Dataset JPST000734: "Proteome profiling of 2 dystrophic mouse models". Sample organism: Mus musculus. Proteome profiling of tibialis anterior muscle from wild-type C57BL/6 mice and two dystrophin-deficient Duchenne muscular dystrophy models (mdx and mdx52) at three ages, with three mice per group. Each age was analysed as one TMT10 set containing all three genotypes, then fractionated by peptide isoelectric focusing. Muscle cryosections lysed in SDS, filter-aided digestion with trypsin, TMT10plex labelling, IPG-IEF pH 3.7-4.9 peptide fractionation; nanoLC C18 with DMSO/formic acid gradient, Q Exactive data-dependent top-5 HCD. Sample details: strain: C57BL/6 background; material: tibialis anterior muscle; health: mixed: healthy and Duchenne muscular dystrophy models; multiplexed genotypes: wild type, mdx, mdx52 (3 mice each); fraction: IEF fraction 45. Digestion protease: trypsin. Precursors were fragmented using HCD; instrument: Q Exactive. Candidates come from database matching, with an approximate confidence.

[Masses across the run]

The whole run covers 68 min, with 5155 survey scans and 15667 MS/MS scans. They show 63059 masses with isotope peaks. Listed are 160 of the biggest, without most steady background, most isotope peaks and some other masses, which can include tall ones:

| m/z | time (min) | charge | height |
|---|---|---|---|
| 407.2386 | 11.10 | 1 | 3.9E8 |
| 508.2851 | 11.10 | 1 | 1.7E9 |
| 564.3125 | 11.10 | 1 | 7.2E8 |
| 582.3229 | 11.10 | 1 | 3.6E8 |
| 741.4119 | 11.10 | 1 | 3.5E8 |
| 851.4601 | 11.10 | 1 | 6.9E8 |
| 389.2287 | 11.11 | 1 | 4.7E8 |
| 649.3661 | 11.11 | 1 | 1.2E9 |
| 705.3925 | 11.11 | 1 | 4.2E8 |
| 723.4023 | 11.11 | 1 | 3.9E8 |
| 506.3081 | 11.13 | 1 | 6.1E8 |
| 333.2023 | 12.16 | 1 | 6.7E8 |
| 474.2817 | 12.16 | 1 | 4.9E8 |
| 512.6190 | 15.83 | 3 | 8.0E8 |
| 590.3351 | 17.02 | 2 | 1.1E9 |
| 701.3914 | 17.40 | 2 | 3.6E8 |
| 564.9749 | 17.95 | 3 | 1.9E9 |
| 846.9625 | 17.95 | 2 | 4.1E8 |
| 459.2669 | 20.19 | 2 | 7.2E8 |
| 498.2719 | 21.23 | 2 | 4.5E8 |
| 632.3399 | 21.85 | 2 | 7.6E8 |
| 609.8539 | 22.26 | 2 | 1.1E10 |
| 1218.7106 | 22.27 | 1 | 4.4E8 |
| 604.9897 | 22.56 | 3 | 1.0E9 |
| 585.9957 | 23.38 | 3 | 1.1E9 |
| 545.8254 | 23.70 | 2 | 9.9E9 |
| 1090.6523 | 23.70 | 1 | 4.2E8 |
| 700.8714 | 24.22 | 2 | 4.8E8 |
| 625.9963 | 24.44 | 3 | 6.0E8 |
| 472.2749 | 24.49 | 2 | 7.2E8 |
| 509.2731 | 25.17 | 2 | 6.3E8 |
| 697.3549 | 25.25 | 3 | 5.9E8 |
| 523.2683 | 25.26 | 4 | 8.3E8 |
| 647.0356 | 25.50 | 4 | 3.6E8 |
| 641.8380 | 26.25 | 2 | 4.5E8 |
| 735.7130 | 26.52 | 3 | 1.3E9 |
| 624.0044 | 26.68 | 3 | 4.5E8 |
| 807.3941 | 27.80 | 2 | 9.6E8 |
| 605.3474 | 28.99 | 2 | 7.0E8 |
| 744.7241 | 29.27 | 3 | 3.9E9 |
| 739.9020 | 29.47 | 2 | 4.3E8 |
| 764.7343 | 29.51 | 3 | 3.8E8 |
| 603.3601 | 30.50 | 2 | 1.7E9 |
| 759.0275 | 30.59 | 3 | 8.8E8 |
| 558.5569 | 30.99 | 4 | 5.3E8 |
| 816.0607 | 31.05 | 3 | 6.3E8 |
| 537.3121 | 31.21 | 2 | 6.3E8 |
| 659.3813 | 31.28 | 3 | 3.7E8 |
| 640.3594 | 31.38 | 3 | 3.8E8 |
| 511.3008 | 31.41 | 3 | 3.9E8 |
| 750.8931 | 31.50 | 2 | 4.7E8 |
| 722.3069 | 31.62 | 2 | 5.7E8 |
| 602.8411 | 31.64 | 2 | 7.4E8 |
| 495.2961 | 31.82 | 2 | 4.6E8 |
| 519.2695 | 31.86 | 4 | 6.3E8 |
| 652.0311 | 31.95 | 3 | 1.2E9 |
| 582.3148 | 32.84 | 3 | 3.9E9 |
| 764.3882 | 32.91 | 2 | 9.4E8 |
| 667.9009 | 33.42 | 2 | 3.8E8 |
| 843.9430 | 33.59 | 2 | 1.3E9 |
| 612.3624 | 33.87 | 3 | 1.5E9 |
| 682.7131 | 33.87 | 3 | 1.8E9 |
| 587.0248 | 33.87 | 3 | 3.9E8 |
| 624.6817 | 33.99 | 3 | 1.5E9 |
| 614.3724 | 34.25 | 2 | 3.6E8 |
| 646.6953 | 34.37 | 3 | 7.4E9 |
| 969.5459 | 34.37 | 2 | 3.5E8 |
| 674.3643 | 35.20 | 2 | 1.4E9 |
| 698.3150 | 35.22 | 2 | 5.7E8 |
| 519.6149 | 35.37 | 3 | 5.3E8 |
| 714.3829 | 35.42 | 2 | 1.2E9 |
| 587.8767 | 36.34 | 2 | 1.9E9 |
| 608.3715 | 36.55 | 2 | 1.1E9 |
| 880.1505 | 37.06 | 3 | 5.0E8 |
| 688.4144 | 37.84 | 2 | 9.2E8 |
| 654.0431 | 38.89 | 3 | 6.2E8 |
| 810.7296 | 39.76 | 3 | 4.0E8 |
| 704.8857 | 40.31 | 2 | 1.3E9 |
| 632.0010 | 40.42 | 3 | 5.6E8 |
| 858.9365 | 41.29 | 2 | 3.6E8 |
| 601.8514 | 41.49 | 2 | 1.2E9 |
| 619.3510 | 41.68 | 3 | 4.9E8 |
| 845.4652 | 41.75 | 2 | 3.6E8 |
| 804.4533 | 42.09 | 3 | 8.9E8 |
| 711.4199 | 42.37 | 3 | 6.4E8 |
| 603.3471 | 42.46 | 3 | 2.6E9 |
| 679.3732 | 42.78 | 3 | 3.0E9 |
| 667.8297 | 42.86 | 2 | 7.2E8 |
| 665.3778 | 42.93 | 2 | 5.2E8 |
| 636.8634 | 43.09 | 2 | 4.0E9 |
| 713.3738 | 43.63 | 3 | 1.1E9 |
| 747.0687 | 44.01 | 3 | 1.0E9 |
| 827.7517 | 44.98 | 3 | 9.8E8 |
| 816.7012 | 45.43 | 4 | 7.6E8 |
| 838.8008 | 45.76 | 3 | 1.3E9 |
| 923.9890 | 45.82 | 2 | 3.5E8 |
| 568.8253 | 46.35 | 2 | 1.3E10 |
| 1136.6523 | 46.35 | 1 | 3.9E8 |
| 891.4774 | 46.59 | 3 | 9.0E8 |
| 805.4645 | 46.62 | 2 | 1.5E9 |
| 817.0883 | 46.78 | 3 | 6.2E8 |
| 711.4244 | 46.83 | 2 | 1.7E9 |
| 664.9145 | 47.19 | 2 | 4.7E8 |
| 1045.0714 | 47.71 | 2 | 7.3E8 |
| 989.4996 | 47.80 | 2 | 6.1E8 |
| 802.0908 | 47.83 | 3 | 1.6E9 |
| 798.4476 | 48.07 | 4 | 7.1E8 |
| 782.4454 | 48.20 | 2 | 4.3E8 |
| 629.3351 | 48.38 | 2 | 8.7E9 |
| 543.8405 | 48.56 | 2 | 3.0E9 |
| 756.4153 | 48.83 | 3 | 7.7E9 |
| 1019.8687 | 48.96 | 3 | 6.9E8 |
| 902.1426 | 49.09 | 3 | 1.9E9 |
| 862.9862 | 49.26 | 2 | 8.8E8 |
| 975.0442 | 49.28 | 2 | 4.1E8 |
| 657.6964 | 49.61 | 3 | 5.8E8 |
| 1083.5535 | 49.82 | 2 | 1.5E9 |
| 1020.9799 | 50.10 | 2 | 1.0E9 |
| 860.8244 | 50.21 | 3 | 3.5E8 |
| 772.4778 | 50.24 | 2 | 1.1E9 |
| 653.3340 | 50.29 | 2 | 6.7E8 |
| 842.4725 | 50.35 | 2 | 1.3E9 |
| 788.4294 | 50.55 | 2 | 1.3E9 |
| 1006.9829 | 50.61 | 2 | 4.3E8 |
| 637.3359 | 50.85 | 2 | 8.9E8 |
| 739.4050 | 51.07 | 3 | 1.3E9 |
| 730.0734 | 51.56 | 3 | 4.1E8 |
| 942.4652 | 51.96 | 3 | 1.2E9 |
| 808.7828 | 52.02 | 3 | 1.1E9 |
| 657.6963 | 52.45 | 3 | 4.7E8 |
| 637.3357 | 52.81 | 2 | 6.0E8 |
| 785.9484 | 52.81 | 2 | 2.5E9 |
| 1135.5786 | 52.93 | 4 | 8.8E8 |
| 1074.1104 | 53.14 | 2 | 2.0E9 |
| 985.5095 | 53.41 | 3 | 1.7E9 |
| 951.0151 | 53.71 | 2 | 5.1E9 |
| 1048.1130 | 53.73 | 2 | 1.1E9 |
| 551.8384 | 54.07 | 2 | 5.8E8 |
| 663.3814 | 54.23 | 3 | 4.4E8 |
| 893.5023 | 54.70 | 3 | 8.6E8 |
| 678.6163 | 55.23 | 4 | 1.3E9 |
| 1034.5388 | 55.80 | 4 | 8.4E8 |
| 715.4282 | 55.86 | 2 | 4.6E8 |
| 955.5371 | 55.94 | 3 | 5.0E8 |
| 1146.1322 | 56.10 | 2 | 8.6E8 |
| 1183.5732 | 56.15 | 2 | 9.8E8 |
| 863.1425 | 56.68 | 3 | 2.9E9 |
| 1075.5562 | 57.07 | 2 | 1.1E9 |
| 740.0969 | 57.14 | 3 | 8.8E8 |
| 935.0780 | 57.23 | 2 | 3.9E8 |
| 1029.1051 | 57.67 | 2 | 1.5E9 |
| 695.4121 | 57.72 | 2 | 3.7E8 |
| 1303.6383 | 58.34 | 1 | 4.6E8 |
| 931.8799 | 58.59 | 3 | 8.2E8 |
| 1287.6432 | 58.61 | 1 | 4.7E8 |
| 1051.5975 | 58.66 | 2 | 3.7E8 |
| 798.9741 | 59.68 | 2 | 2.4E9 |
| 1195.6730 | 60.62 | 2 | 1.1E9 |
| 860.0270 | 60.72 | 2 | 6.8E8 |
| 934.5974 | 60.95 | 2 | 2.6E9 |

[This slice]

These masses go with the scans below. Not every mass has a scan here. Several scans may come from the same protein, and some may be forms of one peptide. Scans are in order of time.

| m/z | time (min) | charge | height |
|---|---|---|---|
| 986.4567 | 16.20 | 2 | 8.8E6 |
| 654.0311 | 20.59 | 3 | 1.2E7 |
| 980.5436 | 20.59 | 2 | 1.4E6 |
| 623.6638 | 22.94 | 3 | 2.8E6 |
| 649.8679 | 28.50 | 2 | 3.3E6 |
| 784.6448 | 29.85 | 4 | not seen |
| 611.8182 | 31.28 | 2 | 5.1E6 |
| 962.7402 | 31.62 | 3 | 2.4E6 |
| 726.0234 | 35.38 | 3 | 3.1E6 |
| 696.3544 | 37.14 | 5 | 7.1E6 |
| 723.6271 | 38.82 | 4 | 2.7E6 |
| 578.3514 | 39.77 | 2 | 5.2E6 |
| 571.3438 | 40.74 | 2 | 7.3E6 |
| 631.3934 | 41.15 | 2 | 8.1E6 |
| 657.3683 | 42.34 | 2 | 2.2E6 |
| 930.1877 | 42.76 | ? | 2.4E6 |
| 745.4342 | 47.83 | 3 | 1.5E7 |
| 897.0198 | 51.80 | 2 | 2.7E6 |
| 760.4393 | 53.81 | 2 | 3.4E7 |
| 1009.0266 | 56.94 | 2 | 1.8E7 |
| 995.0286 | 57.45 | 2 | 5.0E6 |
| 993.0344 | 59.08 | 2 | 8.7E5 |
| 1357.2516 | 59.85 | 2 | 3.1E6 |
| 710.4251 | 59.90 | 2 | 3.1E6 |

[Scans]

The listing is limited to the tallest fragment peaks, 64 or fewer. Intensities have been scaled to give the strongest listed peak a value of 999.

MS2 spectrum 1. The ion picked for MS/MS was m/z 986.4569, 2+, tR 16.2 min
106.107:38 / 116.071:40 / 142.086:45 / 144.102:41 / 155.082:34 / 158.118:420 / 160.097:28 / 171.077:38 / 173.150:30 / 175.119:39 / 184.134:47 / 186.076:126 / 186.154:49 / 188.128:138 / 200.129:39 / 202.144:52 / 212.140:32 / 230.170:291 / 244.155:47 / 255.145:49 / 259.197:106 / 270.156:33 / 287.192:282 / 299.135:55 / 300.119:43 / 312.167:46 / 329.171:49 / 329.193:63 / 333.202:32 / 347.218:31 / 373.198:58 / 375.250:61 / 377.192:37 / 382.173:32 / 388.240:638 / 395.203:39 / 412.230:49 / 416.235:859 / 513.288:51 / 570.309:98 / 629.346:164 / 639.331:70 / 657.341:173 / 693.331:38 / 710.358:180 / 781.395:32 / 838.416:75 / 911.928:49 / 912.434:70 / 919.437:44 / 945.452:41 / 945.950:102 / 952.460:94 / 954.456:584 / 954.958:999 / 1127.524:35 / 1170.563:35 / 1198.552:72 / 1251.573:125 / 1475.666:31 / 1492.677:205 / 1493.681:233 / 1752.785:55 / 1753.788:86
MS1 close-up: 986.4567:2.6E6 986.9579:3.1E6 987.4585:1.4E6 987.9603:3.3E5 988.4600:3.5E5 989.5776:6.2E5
Fragment matches:
ion	m/z
y1 +R	175.119
y3 +GP	329.193
b1 +[+229.1629]-G	287.192
b2 +E	416.235
b3 +P	513.288
b4 +G	570.309
b5 +S	657.341
b10	1127.524
b11 +A	1198.552
y2-NH3	255.145
y3-NH3	312.167
y4-CH4SO	412.230
y7-CH4SO	710.358
y8-CH4SO	781.395
y9-CH4SO	838.416
y10-CH4SO	952.460
y13-CH4SO	1251.573
y16-CH4SO	1492.677
b5-H2O	639.331
a1	259.197
a2	388.240
a5	629.346
a11	1170.563
prec-CH4SO 2+	954.456
int P[+15.9949]GQ	299.135
int P[+15.9949]GE	300.119
cleaved tag	230.170
prec-CH4SO 2+ iso1	954.958
y16-CH4SO iso1	1493.681
Best hit: [+229.1629]-GEPGSP[+15.9949]GENGAP[+15.9949]GQM[+15.9949]GPR
ID confidence: favoured, 70%
From: Collagen alpha-1(I) chain (Col1a1, P11087), if the peptide is right

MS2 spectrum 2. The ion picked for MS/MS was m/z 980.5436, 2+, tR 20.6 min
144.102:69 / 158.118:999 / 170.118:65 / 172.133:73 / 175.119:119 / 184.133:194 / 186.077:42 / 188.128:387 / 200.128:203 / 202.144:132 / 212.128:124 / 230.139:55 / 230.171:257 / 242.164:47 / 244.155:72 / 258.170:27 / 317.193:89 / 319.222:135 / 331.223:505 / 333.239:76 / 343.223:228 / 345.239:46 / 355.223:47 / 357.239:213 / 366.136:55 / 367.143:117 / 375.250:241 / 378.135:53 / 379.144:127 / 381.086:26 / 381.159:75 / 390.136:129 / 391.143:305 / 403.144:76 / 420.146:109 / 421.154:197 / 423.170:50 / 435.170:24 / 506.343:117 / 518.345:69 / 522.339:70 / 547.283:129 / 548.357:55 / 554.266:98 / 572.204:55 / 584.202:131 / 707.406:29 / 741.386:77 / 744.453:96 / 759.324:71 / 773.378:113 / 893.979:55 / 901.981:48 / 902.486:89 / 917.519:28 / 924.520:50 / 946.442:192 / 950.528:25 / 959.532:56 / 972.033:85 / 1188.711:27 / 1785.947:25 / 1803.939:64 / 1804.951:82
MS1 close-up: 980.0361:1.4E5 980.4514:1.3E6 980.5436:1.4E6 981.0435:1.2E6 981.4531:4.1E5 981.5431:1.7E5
Fragment matches:
ion	m/z
y1 +R	175.119
y3 +AA	317.193
y5 +TE	547.283
y7 +PE	773.378
y9 2+ +K[+229.1629]K[+229.1629]	744.453
b8 2+	707.406
b12	1785.947
prec-NH3 2+	972.033
cleaved tag	230.171
Best hit: [+42.0106]-ATEEK[+229.1629]K[+229.1629]PETEAAR
ID confidence: probable, 90%
From: WD repeat-containing protein 5 (Wdr5, P61965)

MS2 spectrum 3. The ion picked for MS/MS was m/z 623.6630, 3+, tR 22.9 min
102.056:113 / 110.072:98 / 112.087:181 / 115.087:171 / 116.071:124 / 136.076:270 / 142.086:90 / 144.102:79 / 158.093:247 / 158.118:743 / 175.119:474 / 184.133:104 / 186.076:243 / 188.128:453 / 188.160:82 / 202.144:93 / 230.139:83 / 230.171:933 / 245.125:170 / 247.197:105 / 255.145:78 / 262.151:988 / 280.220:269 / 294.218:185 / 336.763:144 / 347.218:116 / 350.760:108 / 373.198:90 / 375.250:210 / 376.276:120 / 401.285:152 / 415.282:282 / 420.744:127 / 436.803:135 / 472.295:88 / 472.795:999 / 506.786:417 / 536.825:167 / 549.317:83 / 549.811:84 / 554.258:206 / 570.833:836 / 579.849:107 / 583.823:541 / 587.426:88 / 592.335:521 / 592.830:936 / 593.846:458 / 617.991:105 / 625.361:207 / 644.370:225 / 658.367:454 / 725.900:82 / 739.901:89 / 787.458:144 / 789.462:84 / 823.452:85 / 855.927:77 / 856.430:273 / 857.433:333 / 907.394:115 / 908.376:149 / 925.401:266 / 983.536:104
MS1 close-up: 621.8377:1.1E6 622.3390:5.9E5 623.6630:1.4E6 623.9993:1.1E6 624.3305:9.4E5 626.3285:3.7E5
Fragment matches:
ion	m/z
y1 +R	175.119
y2 +S	262.151
y4 +YE	554.258
y7 +QNE	925.401
b1 +[+229.1629]-K[+229.1629]	587.426
b1 2+	294.218
b2 2+ +L	350.760
b3 2+ +E	415.282
b4 2+ +D	472.795
b5 2+ +Q	536.825
b6 2+ +N	593.846
b7 2+ +E	658.367
b8 2+ +Y	739.901
y1-NH3	158.093
y2-NH3	245.125
y7-H2O	907.394
y7-NH3	908.376
prec-NH3 3+	617.991
E immonium	102.056
R-NH3 immonium	112.087
Y immonium	136.076
cleaved tag	230.171
Best hit: [+229.1629]-K[+229.1629]LEDQNEYESR
ID confidence: secure, 99%
From: Oxysterol-binding protein-related protein 9 (Osbpl9, A2A8Z1)

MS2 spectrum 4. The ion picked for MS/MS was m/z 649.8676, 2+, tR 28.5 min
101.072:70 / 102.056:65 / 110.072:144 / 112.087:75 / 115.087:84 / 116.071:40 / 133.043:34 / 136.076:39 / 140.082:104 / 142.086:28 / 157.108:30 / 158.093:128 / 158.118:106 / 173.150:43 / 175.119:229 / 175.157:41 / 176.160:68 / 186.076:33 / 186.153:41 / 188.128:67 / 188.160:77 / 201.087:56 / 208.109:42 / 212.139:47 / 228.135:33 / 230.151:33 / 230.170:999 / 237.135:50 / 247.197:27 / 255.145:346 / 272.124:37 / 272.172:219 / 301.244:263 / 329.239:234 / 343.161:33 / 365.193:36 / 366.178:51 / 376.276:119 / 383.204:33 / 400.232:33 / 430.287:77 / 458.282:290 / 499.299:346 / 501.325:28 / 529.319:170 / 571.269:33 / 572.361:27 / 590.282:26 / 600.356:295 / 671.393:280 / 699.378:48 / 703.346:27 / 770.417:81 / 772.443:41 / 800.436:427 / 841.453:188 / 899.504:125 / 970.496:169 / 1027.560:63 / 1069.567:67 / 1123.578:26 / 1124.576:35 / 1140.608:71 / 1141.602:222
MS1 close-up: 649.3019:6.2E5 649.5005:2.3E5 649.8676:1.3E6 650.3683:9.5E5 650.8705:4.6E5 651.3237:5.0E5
Fragment matches:
ion	m/z
y1 +R	175.119
y2 +P	272.172
y3 +Q	400.232
y4 +V	499.299
y6 +AE	699.378
y7 +A	770.417
y8 +A	841.453
y9 +E	970.496
b1 +[+229.1629]-V	329.239
b2 +E	458.282
b3 +A	529.319
b4 +A	600.356
b5 +A	671.393
b6 +E	800.436
b7 +V	899.504
b8 +Q	1027.560
y1-H2O	157.108
y1-NH3	158.093
y2-NH3	255.145
y3-NH3	383.204
a1	301.244
a2	430.287
a3	501.325
a4	572.361
a6	772.443
int EA	201.087
int VQ	228.135
int EAA	272.124
int EAAA	343.161
Q immonium	101.072
E immonium	102.056
R-NH3 immonium	112.087
cleaved tag	230.170
Best hit: [+229.1629]-VEAAAEVQPR
ID confidence: secure, 99%
From: Centrosomal protein of 170 kDa (Cep170, Q6A065)

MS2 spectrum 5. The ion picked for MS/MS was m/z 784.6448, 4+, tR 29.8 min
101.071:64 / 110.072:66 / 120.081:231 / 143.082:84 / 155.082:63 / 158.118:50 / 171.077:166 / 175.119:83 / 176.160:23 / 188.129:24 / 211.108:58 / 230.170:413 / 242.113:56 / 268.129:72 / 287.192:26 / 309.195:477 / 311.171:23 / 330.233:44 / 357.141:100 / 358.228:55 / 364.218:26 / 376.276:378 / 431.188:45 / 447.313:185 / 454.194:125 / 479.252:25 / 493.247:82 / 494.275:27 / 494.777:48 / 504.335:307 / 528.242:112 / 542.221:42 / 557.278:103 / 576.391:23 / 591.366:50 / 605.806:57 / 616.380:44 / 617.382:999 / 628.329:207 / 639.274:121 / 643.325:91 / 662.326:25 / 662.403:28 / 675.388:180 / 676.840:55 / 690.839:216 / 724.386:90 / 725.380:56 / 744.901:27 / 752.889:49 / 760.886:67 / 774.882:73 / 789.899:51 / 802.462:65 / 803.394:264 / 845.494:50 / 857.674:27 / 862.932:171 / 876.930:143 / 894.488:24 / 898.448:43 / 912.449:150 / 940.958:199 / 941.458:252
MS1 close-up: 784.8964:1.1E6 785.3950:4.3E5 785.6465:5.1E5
Fragment matches:
ion	m/z
y1 +K[+229.1629]	376.276
y2 +A	447.313
y3 +G	504.335
y4 +P[+15.9949]	617.382
y4 2+	309.195
y6 +GQ	802.462
y11 2+	628.329
b1 +[+229.1629]-G	287.192
b2 +A	358.228
b5 +P[+15.9949]GD	643.325
b8 2+ +RGE	493.247
b10 2+ +AG	557.278
b11 2+ +P	605.806
b12 2+ +P[+15.9949]	662.326
b13 2+ +G	690.839
b15 2+ +PA	774.882
b16 2+ +G	803.394
b17 2+ +F	876.930
b18 2+ +A	912.449
b19 2+ +G	940.958
y18-NH3 2+	898.448
a2	330.233
int P[+15.9949]G-CO	143.082
int GP	155.082
int P[+15.9949]G	171.077
int PP[+15.9949]	211.108
int QP[+15.9949]	242.113
int GPP[+15.9949]	268.129
int AP[+15.9949]GD	357.141
int PP[+15.9949]GAD	454.194
int P[+15.9949]GADGQ	542.221
Q immonium	101.071
F immonium	120.081
cleaved tag	230.170
b19 2+ iso1	941.458
Best hit: [+229.1629]-GAP[+15.9949]GDRGEAGPP[+15.9949]GPAGFAGPP[+15.9949]GADGQP[+15.9949]GAK[+229.1629]
ID confidence: favoured, 65%
From: Collagen alpha-1(I) chain (Col1a1, P11087), if the peptide is right

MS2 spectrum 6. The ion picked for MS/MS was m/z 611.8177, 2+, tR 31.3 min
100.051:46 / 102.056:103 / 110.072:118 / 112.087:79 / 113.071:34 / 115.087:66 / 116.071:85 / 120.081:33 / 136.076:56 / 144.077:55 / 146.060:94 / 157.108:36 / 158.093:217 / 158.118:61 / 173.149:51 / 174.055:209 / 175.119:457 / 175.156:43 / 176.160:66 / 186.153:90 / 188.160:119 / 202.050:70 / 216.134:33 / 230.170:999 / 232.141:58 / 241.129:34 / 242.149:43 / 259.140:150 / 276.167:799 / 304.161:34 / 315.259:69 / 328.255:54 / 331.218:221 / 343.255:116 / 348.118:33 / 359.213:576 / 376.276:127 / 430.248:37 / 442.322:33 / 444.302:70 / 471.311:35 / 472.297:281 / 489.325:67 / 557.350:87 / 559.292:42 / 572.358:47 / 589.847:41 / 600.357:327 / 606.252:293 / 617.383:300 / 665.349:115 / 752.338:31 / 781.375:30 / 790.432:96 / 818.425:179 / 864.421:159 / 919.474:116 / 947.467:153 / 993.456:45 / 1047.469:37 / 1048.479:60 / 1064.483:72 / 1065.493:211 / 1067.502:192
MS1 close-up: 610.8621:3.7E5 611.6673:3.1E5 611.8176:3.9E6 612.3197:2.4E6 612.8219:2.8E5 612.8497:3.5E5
Fragment matches:
ion	m/z
y1 +R	175.119
y2 +T	276.167
y6	864.421
b1 +[+229.1629]-E	359.213
b2 +I	472.297
b3 +Q	600.357
b4 +W[+31.9898]	818.425
b5 +E	947.467
y1-H2O	157.108
y1-NH3	158.093
y2-NH3	259.140
y4-NH3	606.252
a1	331.218
a2	444.302
a3	572.358
a4	790.432
a5	919.474
int IQ	242.149
int W[+31.9898]E	348.118
E immonium	102.056
R-NH3 immonium	112.087
cleaved tag	230.170
Best hit: [+229.1629]-EIQW[+31.9898]ETR
ID confidence: probable, 90%
From: Oxysterol-binding protein-related protein 9 (Osbpl9, A2A8Z1)

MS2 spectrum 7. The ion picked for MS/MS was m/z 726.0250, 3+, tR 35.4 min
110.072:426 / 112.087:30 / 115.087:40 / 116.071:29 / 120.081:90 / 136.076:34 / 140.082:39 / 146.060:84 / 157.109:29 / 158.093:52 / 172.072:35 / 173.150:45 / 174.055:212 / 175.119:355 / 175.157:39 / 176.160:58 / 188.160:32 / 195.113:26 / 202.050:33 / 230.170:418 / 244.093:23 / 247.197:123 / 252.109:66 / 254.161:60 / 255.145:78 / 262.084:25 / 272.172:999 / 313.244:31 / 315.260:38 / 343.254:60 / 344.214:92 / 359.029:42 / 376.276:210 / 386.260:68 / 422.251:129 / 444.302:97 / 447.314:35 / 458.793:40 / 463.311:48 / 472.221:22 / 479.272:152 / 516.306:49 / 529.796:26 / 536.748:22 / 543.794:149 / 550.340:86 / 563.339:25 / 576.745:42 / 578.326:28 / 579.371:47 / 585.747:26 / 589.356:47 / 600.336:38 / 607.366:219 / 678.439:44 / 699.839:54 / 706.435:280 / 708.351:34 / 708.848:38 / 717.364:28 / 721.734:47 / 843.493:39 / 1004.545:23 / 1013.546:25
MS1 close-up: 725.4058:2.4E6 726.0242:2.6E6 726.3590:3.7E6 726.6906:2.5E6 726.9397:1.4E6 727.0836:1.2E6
Fragment matches:
ion	m/z
y1 +R	175.119
y2 +P	272.172
b1 +[+229.1629]-I	343.254
b2 +T	444.302
b3 +Y	607.366
b4 +V	706.435
b5 +H	843.493
b5 2+	422.251
b6 2+ +N	479.272
b7 2+ +E	543.794
b8 2+ +L	600.336
y1-H2O	157.109
y1-NH3	158.093
y2-H2O	254.161
y2-NH3	255.145
b3-H2O	589.356
a1	315.260
a3	579.371
a4	678.439
int NE	244.093
int HN	252.109
int NM[+15.9949]	262.084
H immonium	110.072
R-NH3 immonium	112.087
Y immonium	136.076
cleaved tag	230.170
Best hit: [+229.1629]-ITYVHNELANM[+15.9949]EEDPR
ID confidence: secure, 99%
From: Dipeptidyl peptidase 8 (Dpp8, Q80YA7)

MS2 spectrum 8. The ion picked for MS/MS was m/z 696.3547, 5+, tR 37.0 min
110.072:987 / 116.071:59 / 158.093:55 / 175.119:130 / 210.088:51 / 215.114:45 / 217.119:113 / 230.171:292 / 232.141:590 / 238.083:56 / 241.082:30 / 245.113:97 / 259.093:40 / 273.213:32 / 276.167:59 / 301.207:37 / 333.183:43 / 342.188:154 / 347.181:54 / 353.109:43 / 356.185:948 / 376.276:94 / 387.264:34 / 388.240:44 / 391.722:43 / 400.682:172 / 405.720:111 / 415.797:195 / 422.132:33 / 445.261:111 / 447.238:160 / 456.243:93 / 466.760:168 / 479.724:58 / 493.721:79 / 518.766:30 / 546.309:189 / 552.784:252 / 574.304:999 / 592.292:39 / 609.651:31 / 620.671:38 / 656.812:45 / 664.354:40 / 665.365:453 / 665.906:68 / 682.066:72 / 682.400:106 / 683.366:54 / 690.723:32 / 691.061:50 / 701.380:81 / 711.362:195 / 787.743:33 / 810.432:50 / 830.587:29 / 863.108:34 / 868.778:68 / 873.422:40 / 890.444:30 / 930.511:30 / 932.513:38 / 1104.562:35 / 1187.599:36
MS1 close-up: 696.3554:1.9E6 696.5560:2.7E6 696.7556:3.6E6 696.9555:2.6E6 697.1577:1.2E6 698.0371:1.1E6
Fragment matches:
ion	m/z
y1 +R	175.119
y2 +G	232.141
y6	932.513
y6 2+	466.760
y8 +GD	1104.562
y8 2+	552.784
b1 +[+229.1629]-A	301.207
b2 +S	388.240
b3 +G	445.261
b4 +E	574.304
b5 +H	711.362
b5 2+	356.185
b6 +V	810.432
b6 2+	405.720
b7 2+ +T	456.243
b9 2+ +E[+14.0157]E	592.292
b10 2+ +E	656.812
b17 2+	1187.599
y1-NH3	158.093
y2-NH3	215.114
b5-H2O 2+	347.181
b7-H2O 2+	447.238
b8-H2O 2+	518.766
a1	273.213
a4	546.309
a5	683.366
int TE[+14.0157]-CO	217.119
int EE-H2O	241.082
int TE[+14.0157]	245.113
int EE	259.093
int DK[+229.1629]NN	701.380
H immonium	110.072
cleaved tag	230.171
Best hit: [+229.1629]-ASGEHVTE[+14.0157]EEIESLM[+15.9949]K[+229.1629]DGDK[+229.1629]NNDGR
ID confidence: uncertain, 40%
Not ruled out: [+229.1629]-ASGEHVTEE[+14.0157]EIESLM[+15.9949]K[+229.1629]DGDK[+229.1629]NNDGR [uncertain, 40%]; [+229.1629]-ASGEHVTEEE[+14.0157]IESLM[+15.9949]K[+229.1629]DGDK[+229.1629]NNDGR [outside chance, 5%]
From: Troponin C, skeletal muscle (Tnnc2, P20801)

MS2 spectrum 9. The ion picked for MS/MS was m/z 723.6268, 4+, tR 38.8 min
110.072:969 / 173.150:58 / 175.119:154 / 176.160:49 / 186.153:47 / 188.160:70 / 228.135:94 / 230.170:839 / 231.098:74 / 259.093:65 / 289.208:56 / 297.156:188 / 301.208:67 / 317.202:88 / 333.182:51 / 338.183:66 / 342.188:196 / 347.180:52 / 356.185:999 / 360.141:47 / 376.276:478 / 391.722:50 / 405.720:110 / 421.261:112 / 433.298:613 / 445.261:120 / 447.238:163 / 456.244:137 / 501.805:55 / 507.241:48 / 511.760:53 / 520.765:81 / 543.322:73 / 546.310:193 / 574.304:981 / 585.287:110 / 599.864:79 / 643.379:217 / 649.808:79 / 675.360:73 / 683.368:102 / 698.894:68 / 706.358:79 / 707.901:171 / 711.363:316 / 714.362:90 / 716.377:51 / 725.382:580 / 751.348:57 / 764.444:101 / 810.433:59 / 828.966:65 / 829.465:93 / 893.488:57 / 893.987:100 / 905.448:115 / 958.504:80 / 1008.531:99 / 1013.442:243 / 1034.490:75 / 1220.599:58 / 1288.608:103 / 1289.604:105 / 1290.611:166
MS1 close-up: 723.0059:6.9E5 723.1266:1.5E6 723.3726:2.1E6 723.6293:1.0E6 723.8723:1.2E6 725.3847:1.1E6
Fragment matches:
ion	m/z
y1 +K[+229.1629]	376.276
b1 +[+229.1629]-A	301.208
b3 +SG	445.261
b4 +E	574.304
b5 +H	711.363
b5 2+	356.185
b6 +V	810.433
b6 2+	405.720
b7 2+ +T	456.244
b8 2+ +E	520.765
b9 2+ +E	585.287
b10 2+ +E	649.808
y5-H2O 2+	501.805
b5-H2O 2+	347.180
b7-H2O 2+	447.238
b8-H2O 2+	511.760
a4	546.310
a5	683.368
int TE	231.098
int EE	259.093
int HVT	338.183
int TEE	360.141
H immonium	110.072
cleaved tag	230.170
Best hit: [+229.1629]-ASGEHVTEEEIESLMK[+229.1629]DGDK[+229.1629]
ID confidence: secure, 98%
From: Troponin C, skeletal muscle (Tnnc2, P20801)

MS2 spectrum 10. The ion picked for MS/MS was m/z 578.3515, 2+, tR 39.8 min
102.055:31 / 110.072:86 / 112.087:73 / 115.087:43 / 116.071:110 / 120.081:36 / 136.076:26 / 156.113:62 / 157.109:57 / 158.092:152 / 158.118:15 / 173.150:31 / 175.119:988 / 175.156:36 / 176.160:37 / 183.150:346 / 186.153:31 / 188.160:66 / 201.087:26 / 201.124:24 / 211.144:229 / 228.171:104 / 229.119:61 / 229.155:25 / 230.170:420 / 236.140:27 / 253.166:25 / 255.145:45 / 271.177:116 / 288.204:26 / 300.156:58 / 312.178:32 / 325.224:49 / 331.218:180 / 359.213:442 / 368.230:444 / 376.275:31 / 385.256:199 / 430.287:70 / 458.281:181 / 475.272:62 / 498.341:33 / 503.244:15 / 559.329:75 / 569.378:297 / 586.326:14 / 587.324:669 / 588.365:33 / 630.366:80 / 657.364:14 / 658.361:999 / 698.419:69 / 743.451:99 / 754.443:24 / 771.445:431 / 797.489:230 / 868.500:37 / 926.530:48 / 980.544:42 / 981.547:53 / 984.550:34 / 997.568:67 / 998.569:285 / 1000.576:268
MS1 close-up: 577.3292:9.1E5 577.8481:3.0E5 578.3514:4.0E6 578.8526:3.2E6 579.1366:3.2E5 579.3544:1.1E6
Fragment matches:
ion	m/z
y1 +R	175.119
y2 +L	288.204
y3 +P	385.256
y4 +I	498.341
y5 +A	569.378
y6 +E	698.419
y7 +V	797.489
b1 +[+229.1629]-E	359.213
b2 +V	458.281
b3 +E	587.324
b4 +A	658.361
b5 +I	771.445
b6 +P	868.500
y1-H2O	157.109
y1-NH3	158.092
y2-NH3	271.177
y3-NH3	368.230
a1	331.218
a2	430.287
a3	559.329
a4	630.366
a5	743.451
int IP-CO	183.150
int EA	201.087
int VE-CO	201.124
int IP	211.144
int VE	229.119
int VEA	300.156
E immonium	102.055
R-NH3 immonium	112.087
cleaved tag	230.170
Best hit: [+229.1629]-EVEAIPLR
ID confidence: secure, 99%
From: Metalloreductase STEAP3 (Steap3, Q8CI59)

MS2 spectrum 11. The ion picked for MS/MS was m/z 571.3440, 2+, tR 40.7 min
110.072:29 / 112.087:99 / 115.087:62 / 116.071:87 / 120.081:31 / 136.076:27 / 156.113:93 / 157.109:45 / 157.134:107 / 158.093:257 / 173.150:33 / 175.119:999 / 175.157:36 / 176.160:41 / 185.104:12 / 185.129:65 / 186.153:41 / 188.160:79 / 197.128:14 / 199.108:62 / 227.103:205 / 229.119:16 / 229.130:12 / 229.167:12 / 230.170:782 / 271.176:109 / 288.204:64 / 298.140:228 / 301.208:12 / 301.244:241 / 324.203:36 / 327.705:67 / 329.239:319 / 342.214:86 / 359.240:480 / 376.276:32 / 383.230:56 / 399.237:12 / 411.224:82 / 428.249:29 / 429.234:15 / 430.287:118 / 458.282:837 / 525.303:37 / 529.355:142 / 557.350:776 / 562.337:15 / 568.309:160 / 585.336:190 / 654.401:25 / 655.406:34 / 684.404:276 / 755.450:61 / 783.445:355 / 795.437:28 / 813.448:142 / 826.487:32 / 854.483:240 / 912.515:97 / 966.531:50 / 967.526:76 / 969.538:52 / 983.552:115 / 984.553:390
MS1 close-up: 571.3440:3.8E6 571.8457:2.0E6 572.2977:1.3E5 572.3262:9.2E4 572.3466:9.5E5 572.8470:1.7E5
Fragment matches:
ion	m/z
y1 +R	175.119
y2 +L	288.204
y3 +A	359.240
y5 +PE	585.336
y6 +V	684.404
y7 +E	813.448
b1 +[+229.1629]-V	329.239
b2 +E	458.282
b3 +V	557.350
b4 +P	654.401
b5 +E	783.445
b6 +A	854.483
y1-H2O	157.109
y1-NH3	158.093
y2-NH3	271.176
y3-NH3	342.214
y5-NH3	568.309
y7-H2O	795.437
a1	301.244
a2	430.287
a3	529.355
a5	755.450
a6	826.487
prec-H2O 2+	562.337
int AL-CO	157.134
int AL	185.129
int VP	197.128
int PE-CO	199.108
int PE	227.103
int EV	229.119
int PEA	298.140
int PEAL	411.224
R-NH3 immonium	112.087
cleaved tag	230.170
Best hit: [+229.1629]-VEVPEALR
ID confidence: secure, 99%
From: Leiomodin-2 (Lmod2, Q3UHZ5)

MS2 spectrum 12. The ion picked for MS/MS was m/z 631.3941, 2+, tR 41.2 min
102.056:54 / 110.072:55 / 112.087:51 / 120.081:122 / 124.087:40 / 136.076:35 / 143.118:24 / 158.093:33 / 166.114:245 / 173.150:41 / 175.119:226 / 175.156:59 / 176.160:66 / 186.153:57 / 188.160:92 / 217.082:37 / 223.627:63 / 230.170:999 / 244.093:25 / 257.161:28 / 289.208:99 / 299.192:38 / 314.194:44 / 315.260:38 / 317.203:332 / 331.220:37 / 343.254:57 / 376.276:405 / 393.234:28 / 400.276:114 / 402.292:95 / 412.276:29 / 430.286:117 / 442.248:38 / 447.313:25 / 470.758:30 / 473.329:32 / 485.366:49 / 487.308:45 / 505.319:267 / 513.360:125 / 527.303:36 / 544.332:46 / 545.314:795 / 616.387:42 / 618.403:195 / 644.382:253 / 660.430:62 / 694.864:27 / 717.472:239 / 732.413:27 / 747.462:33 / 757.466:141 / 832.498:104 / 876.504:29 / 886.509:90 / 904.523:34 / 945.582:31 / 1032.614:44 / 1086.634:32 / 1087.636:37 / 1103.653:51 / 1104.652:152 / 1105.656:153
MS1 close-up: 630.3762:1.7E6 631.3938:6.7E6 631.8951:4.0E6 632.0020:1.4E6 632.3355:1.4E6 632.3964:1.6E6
Fragment matches:
ion	m/z
y1 +K[+229.1629]	376.276
y2 +E	505.319
y3 +I	618.403
y4 +V	717.472
y5 +D	832.498
y6 +I	945.582
b1 +[+229.1629]-S	317.203
b2 +I	430.286
b3 +D	545.314
b4 +V	644.382
b5 +I	757.466
b6 +E	886.509
y2-H2O	487.308
b2-H2O	412.276
b3-H2O	527.303
a1	289.208
a2	402.292
a4	616.387
E immonium	102.056
cleaved tag	230.170
Best hit: [+229.1629]-SIDVIEK[+229.1629]
ID confidence: uncertain, 50%
Not ruled out: [+229.1629]-SIDVLEK[+229.1629] [uncertain, 50%]
From: Nuclear autoantigenic sperm protein (Nasp, Q99MD9)

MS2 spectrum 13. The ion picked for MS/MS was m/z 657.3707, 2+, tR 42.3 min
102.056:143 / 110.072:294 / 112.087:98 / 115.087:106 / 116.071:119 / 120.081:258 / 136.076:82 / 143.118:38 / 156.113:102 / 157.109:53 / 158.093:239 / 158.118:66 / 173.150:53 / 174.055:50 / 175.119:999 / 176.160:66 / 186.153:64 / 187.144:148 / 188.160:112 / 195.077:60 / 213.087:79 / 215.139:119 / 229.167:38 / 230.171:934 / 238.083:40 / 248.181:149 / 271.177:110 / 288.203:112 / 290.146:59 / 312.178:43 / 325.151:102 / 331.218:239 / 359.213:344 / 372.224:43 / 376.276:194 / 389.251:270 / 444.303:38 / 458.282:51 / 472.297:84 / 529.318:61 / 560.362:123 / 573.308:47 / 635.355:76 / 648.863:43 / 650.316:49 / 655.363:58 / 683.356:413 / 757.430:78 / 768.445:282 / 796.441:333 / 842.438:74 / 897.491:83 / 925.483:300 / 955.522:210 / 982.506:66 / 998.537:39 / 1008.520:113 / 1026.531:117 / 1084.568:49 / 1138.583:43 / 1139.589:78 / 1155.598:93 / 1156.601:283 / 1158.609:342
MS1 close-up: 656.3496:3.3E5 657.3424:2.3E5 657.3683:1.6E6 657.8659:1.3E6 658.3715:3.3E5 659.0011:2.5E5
Fragment matches:
ion	m/z
y1 +R	175.119
y2 +L	288.203
y3 +T	389.251
y8	842.438
y9 +I	955.522
b1 +[+229.1629]-E	359.213
b2 +I	472.297
b5 +D[-18.0106]GG	683.356
b6 +L	796.441
b7 +E	925.483
b8 +T	1026.531
y1-H2O	157.109
y1-NH3	158.093
y2-NH3	271.177
y3-NH3	372.224
b8-H2O	1008.520
a1	331.218
a2	444.303
a5	655.363
a6	768.445
a7	897.491
a8	998.537
int TL-CO	187.144
int TL	215.139
int ID[-18.0106]GG	325.151
E immonium	102.056
R-NH3 immonium	112.087
cleaved tag	230.171
Best hit: [+229.1629]-EID[-18.0106]GGLETLR
ID confidence: probable, 85%
From: Electron transfer flavoprotein subunit beta (Etfb, Q9DCW4)

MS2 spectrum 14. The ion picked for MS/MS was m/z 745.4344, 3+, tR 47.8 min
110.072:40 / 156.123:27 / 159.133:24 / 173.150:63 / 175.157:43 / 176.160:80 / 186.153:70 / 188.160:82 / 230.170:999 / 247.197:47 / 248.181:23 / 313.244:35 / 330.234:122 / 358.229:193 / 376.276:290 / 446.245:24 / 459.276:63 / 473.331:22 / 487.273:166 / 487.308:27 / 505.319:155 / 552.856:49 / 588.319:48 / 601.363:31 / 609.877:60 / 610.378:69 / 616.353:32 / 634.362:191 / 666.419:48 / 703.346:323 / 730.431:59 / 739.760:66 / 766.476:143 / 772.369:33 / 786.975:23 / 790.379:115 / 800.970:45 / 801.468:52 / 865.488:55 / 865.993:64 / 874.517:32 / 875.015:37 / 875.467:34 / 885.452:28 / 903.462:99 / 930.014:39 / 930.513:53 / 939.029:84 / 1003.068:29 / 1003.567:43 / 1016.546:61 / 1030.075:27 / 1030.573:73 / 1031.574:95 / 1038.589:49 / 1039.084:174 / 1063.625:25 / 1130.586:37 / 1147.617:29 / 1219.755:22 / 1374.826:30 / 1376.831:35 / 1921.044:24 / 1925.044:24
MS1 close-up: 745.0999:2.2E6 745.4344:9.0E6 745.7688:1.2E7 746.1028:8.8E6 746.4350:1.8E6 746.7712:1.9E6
Fragment matches:
ion	m/z
y1 +K[+229.1629]	376.276
y2 +E	505.319
y3 +E	634.362
y5 2+ +K[+229.1629]I	552.856
y6 2+ +N	609.877
y7 2+ +L	666.419
y9 2+ +SL	766.476
y11 2+ +TD	874.517
y12 2+ +E	939.029
b1 +[+229.1629]-Q	358.229
b2 +E	487.273
b3 +T	588.319
b4 +D	703.346
b5 +S	790.379
b6 +L	903.462
b7 +L	1016.546
b8 +N	1130.586
b10 2+ +K[+229.1629]I	800.970
b11 2+ +E	865.488
b12 2+ +E	930.014
y2-H2O	487.308
y3-H2O	616.353
y6-NH3 2+	601.363
b5-H2O	772.369
b6-H2O	885.452
a1	330.234
a2	459.276
a6	875.467
prec-NH3 3+	739.760
cleaved tag	230.170
y6 2+ iso1	610.378
b10 2+ iso1	801.468
b11 2+ iso1	865.993
y11 2+ iso1	875.015
b12 2+ iso1	930.513
Best hit: [+229.1629]-QETDSLLNK[+229.1629]IEEK[+229.1629]
ID confidence: secure, 99%
From: Spermine synthase (Sms, P97355)

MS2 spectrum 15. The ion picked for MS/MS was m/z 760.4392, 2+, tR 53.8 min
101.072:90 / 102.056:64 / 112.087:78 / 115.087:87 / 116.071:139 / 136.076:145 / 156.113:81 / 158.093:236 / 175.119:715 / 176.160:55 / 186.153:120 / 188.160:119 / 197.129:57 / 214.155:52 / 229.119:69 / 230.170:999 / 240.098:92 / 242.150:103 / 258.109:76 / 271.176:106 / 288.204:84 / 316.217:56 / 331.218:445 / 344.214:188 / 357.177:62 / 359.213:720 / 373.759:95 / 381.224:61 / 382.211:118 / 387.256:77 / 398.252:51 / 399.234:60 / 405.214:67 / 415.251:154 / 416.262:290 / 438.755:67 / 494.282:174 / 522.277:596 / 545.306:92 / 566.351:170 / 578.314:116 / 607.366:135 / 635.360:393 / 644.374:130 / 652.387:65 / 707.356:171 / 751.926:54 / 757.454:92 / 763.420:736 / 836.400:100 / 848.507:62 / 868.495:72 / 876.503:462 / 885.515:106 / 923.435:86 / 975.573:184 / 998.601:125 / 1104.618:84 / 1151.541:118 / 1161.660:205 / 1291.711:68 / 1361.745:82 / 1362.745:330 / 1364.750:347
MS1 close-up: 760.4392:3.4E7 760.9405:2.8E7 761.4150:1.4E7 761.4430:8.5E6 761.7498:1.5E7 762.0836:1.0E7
Fragment matches:
ion	m/z
y1 +R	175.119
y2 +L	288.204
y3 +Q	416.262
y4 +E	545.306
y5 +V	644.374
y6 +L	757.454
y7 +Q	885.515
y8 +I	998.601
y9 +Y	1161.660
b1 +[+229.1629]-E	359.213
b2 +Y	522.277
b3 +I	635.360
b4 +Q	763.420
b5 +L	876.503
b6 +V	975.573
b7 +E	1104.618
y1-NH3	158.093
y2-NH3	271.176
y3-H2O	398.252
y3-NH3	399.234
y7-NH3	868.495
a1	331.218
a2	494.282
a3	607.366
a5	848.507
prec-NH3 2+	751.926
int IQ-CO	214.155
int VE	229.119
int EQ-H2O	240.098
int IQ	242.150
int EQ	258.109
int VEQ	357.177
int YIQ	405.214
Q immonium	101.072
E immonium	102.056
R-NH3 immonium	112.087
Y immonium	136.076
cleaved tag	230.170
Best hit: [+229.1629]-EYIQLVEQLR
ID confidence: secure, 99%
From: Very low-density lipoprotein receptor (Vldlr, P98156)

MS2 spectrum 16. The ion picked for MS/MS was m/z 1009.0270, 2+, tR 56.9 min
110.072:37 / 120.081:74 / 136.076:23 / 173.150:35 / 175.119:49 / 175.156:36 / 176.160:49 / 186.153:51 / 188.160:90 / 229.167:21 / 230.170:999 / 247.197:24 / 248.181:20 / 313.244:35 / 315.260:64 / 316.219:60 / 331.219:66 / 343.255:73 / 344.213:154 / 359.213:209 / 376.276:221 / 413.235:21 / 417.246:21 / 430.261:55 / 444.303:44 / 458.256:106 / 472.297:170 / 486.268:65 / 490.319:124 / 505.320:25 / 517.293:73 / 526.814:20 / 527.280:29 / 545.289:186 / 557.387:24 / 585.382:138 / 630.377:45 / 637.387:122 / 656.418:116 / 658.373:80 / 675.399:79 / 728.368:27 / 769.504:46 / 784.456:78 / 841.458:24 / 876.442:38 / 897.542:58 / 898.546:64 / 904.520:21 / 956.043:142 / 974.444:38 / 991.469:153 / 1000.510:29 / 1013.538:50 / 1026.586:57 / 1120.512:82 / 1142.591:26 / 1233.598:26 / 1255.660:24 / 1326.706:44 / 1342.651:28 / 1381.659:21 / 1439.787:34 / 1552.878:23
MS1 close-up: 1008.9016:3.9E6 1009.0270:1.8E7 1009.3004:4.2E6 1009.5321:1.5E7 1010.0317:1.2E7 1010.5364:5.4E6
Fragment matches:
ion	m/z
y1 +K[+229.1629]	376.276
y2 +N	490.319
y3 +F	637.387
y4 +F	784.456
y5 +L	897.542
y6 +E	1026.586
b1 +[+229.1629]-N	344.213
b2 +N	458.256
b3 +S	545.289
b4 +I	658.373
b5 +W[+31.9898]	876.442
b6 +D	991.469
b7 +E	1120.512
b8 +L	1233.598
y8-NH3	1342.651
y9-NH3 2+	728.368
b3-H2O	527.280
b6-NH3	974.444
a1	316.219
a2	430.261
a3	517.293
a4	630.377
prec-NH3 2+	1000.510
F immonium	120.081
cleaved tag	230.170
y5 iso1	898.546
Best hit: [+229.1629]-NNSIW[+31.9898]DELFFNK[+229.1629]
ID confidence: probable, 90%
From: Long-chain-fatty-acid--CoA ligase 6 (Acsl6, Q91WC3)

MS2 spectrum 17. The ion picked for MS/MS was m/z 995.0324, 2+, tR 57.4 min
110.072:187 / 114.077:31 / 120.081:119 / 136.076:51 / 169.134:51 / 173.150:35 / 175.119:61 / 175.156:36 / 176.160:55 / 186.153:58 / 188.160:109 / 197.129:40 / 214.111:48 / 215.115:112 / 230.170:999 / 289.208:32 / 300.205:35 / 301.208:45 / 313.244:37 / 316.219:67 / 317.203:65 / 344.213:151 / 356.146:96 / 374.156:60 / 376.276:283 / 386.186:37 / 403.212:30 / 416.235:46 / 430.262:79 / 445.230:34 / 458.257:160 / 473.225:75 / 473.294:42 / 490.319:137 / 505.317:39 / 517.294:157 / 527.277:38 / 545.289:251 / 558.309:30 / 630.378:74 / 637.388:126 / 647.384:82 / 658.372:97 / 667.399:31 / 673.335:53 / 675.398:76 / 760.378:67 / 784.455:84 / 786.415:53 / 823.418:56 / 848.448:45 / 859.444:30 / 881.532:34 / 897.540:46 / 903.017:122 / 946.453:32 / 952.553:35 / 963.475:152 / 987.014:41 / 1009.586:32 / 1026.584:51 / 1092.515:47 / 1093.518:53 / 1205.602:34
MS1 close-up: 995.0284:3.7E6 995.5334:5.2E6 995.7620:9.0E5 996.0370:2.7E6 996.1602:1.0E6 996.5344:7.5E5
Relative to scan 16, this peptide measures about 27.99 Da lighter. Shared peaks include scan 16's b3, b4, y1, y2, y3, y4, y5 and y6. Moved by the same mass: that scan's b5 to 848.448, b6 to 963.475, b7 to 1092.515, b8 to 1205.602.
Fragment matches:
ion	m/z
y1 +K[+229.1629]	376.276
y2 +N	490.319
y3 +F	637.388
y4 +F	784.455
y5 +L	897.540
y6 +E	1026.584
y11 2+	823.418
b1 +[+229.1629]-N	344.213
b2 +N	458.257
b3 +S	545.289
b4 +I	658.372
b5 +W[+3.9949]	848.448
b6 +D	963.475
b7 +E	1092.515
b8 +L	1205.602
y2-NH3	473.294
b3-H2O	527.277
b6-NH3	946.453
a1	316.219
a2	430.262
a3	517.294
a4	630.378
F immonium	120.081
cleaved tag	230.170
b7 iso1	1093.518
Best hit: [+229.1629]-NNSIW[+3.9949]DELFFNK[+229.1629]
ID confidence: probable, 90%
From: Long-chain-fatty-acid--CoA ligase 6 (Acsl6, Q91WC3)

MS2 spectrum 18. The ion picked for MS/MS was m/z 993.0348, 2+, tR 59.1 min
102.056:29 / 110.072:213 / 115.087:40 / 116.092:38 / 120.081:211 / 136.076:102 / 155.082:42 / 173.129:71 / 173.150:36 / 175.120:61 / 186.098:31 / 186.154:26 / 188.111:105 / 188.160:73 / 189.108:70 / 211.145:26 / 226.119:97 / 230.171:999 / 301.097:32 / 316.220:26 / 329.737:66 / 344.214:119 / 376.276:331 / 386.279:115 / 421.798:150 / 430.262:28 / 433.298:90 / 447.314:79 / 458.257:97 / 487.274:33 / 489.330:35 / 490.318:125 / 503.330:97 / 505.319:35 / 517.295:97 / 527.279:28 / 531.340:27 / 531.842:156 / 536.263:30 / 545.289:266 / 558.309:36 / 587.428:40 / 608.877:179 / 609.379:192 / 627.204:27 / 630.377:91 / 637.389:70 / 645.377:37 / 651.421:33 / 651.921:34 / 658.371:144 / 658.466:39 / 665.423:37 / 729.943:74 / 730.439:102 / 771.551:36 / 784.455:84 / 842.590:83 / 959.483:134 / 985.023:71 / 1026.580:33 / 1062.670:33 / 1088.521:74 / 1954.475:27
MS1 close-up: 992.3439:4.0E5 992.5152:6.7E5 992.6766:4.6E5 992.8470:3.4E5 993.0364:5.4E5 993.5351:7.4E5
Against scan 17, the neutral mass is about 4.00 Da lighter. The peaks in common include scan 17's b2, b3, b4, y1, y2, y3, y4 and y6. Moved by the same mass: that scan's b6 to 959.483, b7 to 1088.521.
Fragment matches:
ion	m/z
y1 +K[+229.1629]	376.276
y2 +N	490.318
y3 +F	637.389
y4 +F	784.455
y6 +EL	1026.580
b1 +[+229.1629]-N	344.214
b2 +N	458.257
b3 +S	545.289
b4 +I	658.371
b6 +WD	959.483
b7 +E	1088.521
b3-H2O	527.279
a1	316.220
a2	430.262
a3	517.295
a4	630.377
E immonium	102.056
F immonium	120.081
cleaved tag	230.171
Best hit: [+229.1629]-NNSIWDELFFNK[+229.1629]
ID confidence: secure, 99%
From: Long-chain-fatty-acid--CoA ligase 6 (Acsl6, Q91WC3)

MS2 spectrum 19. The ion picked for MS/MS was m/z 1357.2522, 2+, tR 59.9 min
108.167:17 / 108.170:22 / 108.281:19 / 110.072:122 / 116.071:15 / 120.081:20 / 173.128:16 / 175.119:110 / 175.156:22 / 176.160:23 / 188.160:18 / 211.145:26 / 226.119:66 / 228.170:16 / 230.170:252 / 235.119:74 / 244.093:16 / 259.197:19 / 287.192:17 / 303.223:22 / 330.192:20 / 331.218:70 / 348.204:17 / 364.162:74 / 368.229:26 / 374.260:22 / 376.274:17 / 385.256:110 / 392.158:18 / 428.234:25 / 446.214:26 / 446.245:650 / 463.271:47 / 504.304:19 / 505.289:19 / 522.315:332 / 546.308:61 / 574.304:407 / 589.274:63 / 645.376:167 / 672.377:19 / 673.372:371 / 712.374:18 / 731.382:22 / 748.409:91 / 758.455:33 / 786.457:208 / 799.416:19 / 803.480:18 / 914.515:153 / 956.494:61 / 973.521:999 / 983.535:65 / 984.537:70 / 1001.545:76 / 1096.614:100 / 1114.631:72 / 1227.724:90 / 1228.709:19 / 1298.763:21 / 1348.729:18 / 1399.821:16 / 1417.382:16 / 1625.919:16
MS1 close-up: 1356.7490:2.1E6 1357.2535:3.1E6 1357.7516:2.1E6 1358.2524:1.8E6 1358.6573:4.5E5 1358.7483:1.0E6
Fragment matches: nothing assigned
Best hit: not identified

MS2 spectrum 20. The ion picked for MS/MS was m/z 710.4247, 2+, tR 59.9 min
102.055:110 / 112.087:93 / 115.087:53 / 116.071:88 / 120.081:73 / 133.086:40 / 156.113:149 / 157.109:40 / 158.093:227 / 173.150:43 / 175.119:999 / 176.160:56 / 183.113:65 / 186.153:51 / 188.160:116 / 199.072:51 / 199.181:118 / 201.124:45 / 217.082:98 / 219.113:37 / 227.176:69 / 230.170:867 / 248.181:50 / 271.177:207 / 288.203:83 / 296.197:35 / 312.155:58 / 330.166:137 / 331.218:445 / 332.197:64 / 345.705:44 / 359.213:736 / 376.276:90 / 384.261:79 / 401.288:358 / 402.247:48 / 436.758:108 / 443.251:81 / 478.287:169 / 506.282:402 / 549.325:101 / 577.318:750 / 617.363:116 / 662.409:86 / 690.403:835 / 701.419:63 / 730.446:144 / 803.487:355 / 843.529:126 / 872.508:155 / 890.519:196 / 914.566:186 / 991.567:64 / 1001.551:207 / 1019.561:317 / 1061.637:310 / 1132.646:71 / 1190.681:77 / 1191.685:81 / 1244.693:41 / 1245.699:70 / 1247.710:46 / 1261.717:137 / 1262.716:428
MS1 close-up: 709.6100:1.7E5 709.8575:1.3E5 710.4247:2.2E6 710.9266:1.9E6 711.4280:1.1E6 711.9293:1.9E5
Fragment matches:
ion	m/z
y1 +R	175.119
y2 +L	288.203
y3 +L	401.288
y5 +SE	617.363
y6 +L	730.446
y7 +I	843.529
y8 +A	914.566
y9 +F	1061.637
b1 +[+229.1629]-E	359.213
b2 +F	506.282
b3 +A	577.318
b4 +I	690.403
b5 +L	803.487
b6 +S	890.519
b7 +E	1019.561
b8 +L	1132.646
y1-H2O	157.109
y1-NH3	158.093
y2-NH3	271.177
y3-NH3	384.261
b6-H2O	872.508
b7-H2O	1001.551
a1	331.218
a2	478.287
a3	549.325
a4	662.409
a7	991.567
prec-H2O 2+	701.419
int LS-H2O	183.113
int SE-H2O	199.072
int IL-CO	199.181
int LS	201.124
int SE	217.082
int FA	219.113
int IL	227.176
int LSE-H2O	312.155
int LSE	330.166
int FAI	332.197
int ILSE	443.251
E immonium	102.055
R-NH3 immonium	112.087
F immonium	120.081
cleaved tag	230.170
Best hit: [+229.1629]-EFAILSELLR
ID confidence: secure, 99%
From: Ral guanine nucleotide dissociation stimulator-like 2 (Rgl2, Q61193)

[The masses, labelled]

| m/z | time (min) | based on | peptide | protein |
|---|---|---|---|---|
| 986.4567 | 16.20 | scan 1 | [+229.1629]-GEPGSP[+15.9949]GENGAP[+15.9949]GQM[+15.9949]GPR (uncertain) | Col1a1, if the peptide is right |
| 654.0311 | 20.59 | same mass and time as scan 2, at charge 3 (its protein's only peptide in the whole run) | [+42.0106]-ATEEK[+229.1629]K[+229.1629]PETEAAR | Wdr5 (rests on one peptide) |
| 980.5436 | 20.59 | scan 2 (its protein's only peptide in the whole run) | [+42.0106]-ATEEK[+229.1629]K[+229.1629]PETEAAR | Wdr5 (rests on one peptide) |
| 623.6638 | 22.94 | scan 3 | [+229.1629]-K[+229.1629]LEDQNEYESR | Osbpl9 |
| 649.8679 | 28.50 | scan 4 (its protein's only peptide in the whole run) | [+229.1629]-VEAAAEVQPR | Cep170 (rests on one peptide) |
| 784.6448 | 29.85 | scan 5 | [+229.1629]-GAP[+15.9949]GDRGEAGPP[+15.9949]GPAGFAGPP[+15.9949]GADGQP[+15.9949]GAK[+229.1629] (uncertain) | Col1a1, if the peptide is right |
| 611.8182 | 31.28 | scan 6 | [+229.1629]-EIQW[+31.9898]ETR | Osbpl9 |
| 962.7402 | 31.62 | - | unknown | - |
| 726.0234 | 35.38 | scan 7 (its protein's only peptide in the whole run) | [+229.1629]-ITYVHNELANM[+15.9949]EEDPR | Dpp8 (rests on one peptide) |
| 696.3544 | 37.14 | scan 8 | [+229.1629]-ASGEHVTE[+14.0157]EEIESLM[+15.9949]K[+229.1629]DGDK[+229.1629]NNDGR (site uncertain) | Tnnc2 |
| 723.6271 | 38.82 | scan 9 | [+229.1629]-ASGEHVTEEEIESLMK[+229.1629]DGDK[+229.1629] | Tnnc2 |
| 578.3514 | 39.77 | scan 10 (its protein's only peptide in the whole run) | [+229.1629]-EVEAIPLR | Steap3 (rests on one peptide) |
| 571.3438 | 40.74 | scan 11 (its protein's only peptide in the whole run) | [+229.1629]-VEVPEALR | Lmod2 (rests on one peptide) |
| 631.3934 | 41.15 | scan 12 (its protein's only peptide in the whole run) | [+229.1629]-SIDVIEK[+229.1629] (I or L uncertain) | Nasp (rests on one peptide) |
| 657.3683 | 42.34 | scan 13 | [+229.1629]-EID[-18.0106]GGLETLR | Etfb |
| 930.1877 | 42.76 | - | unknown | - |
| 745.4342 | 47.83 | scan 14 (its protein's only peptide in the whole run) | [+229.1629]-QETDSLLNK[+229.1629]IEEK[+229.1629] | Sms (rests on one peptide) |
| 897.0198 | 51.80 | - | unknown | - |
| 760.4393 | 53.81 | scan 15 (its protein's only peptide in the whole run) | [+229.1629]-EYIQLVEQLR | Vldlr (rests on one peptide) |
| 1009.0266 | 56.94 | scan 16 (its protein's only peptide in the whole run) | [+229.1629]-NNSIW[+31.9898]DELFFNK[+229.1629] | Acsl6 (rests on one peptide) |
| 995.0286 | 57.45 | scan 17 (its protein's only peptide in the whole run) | [+229.1629]-NNSIW[+3.9949]DELFFNK[+229.1629] | Acsl6 (rests on one peptide) |
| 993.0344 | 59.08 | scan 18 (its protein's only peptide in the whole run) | [+229.1629]-NNSIWDELFFNK[+229.1629] | Acsl6 (rests on one peptide) |
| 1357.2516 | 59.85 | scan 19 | unknown | - |
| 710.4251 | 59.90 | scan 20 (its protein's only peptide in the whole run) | [+229.1629]-EFAILSELLR | Rgl2 (rests on one peptide) |

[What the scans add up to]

- Scans 3 and 6: 2 peptides of Oxysterol-binding protein-related protein 9 (Osbpl9, A2A8Z1). These scans cover residues 656-666 and 706-712 of its 736 residues.
- Scans 8 and 9: 2 peptides of Troponin C, skeletal muscle (Tnnc2, P20801). These scans cover residues 122-146 of its 160 residues.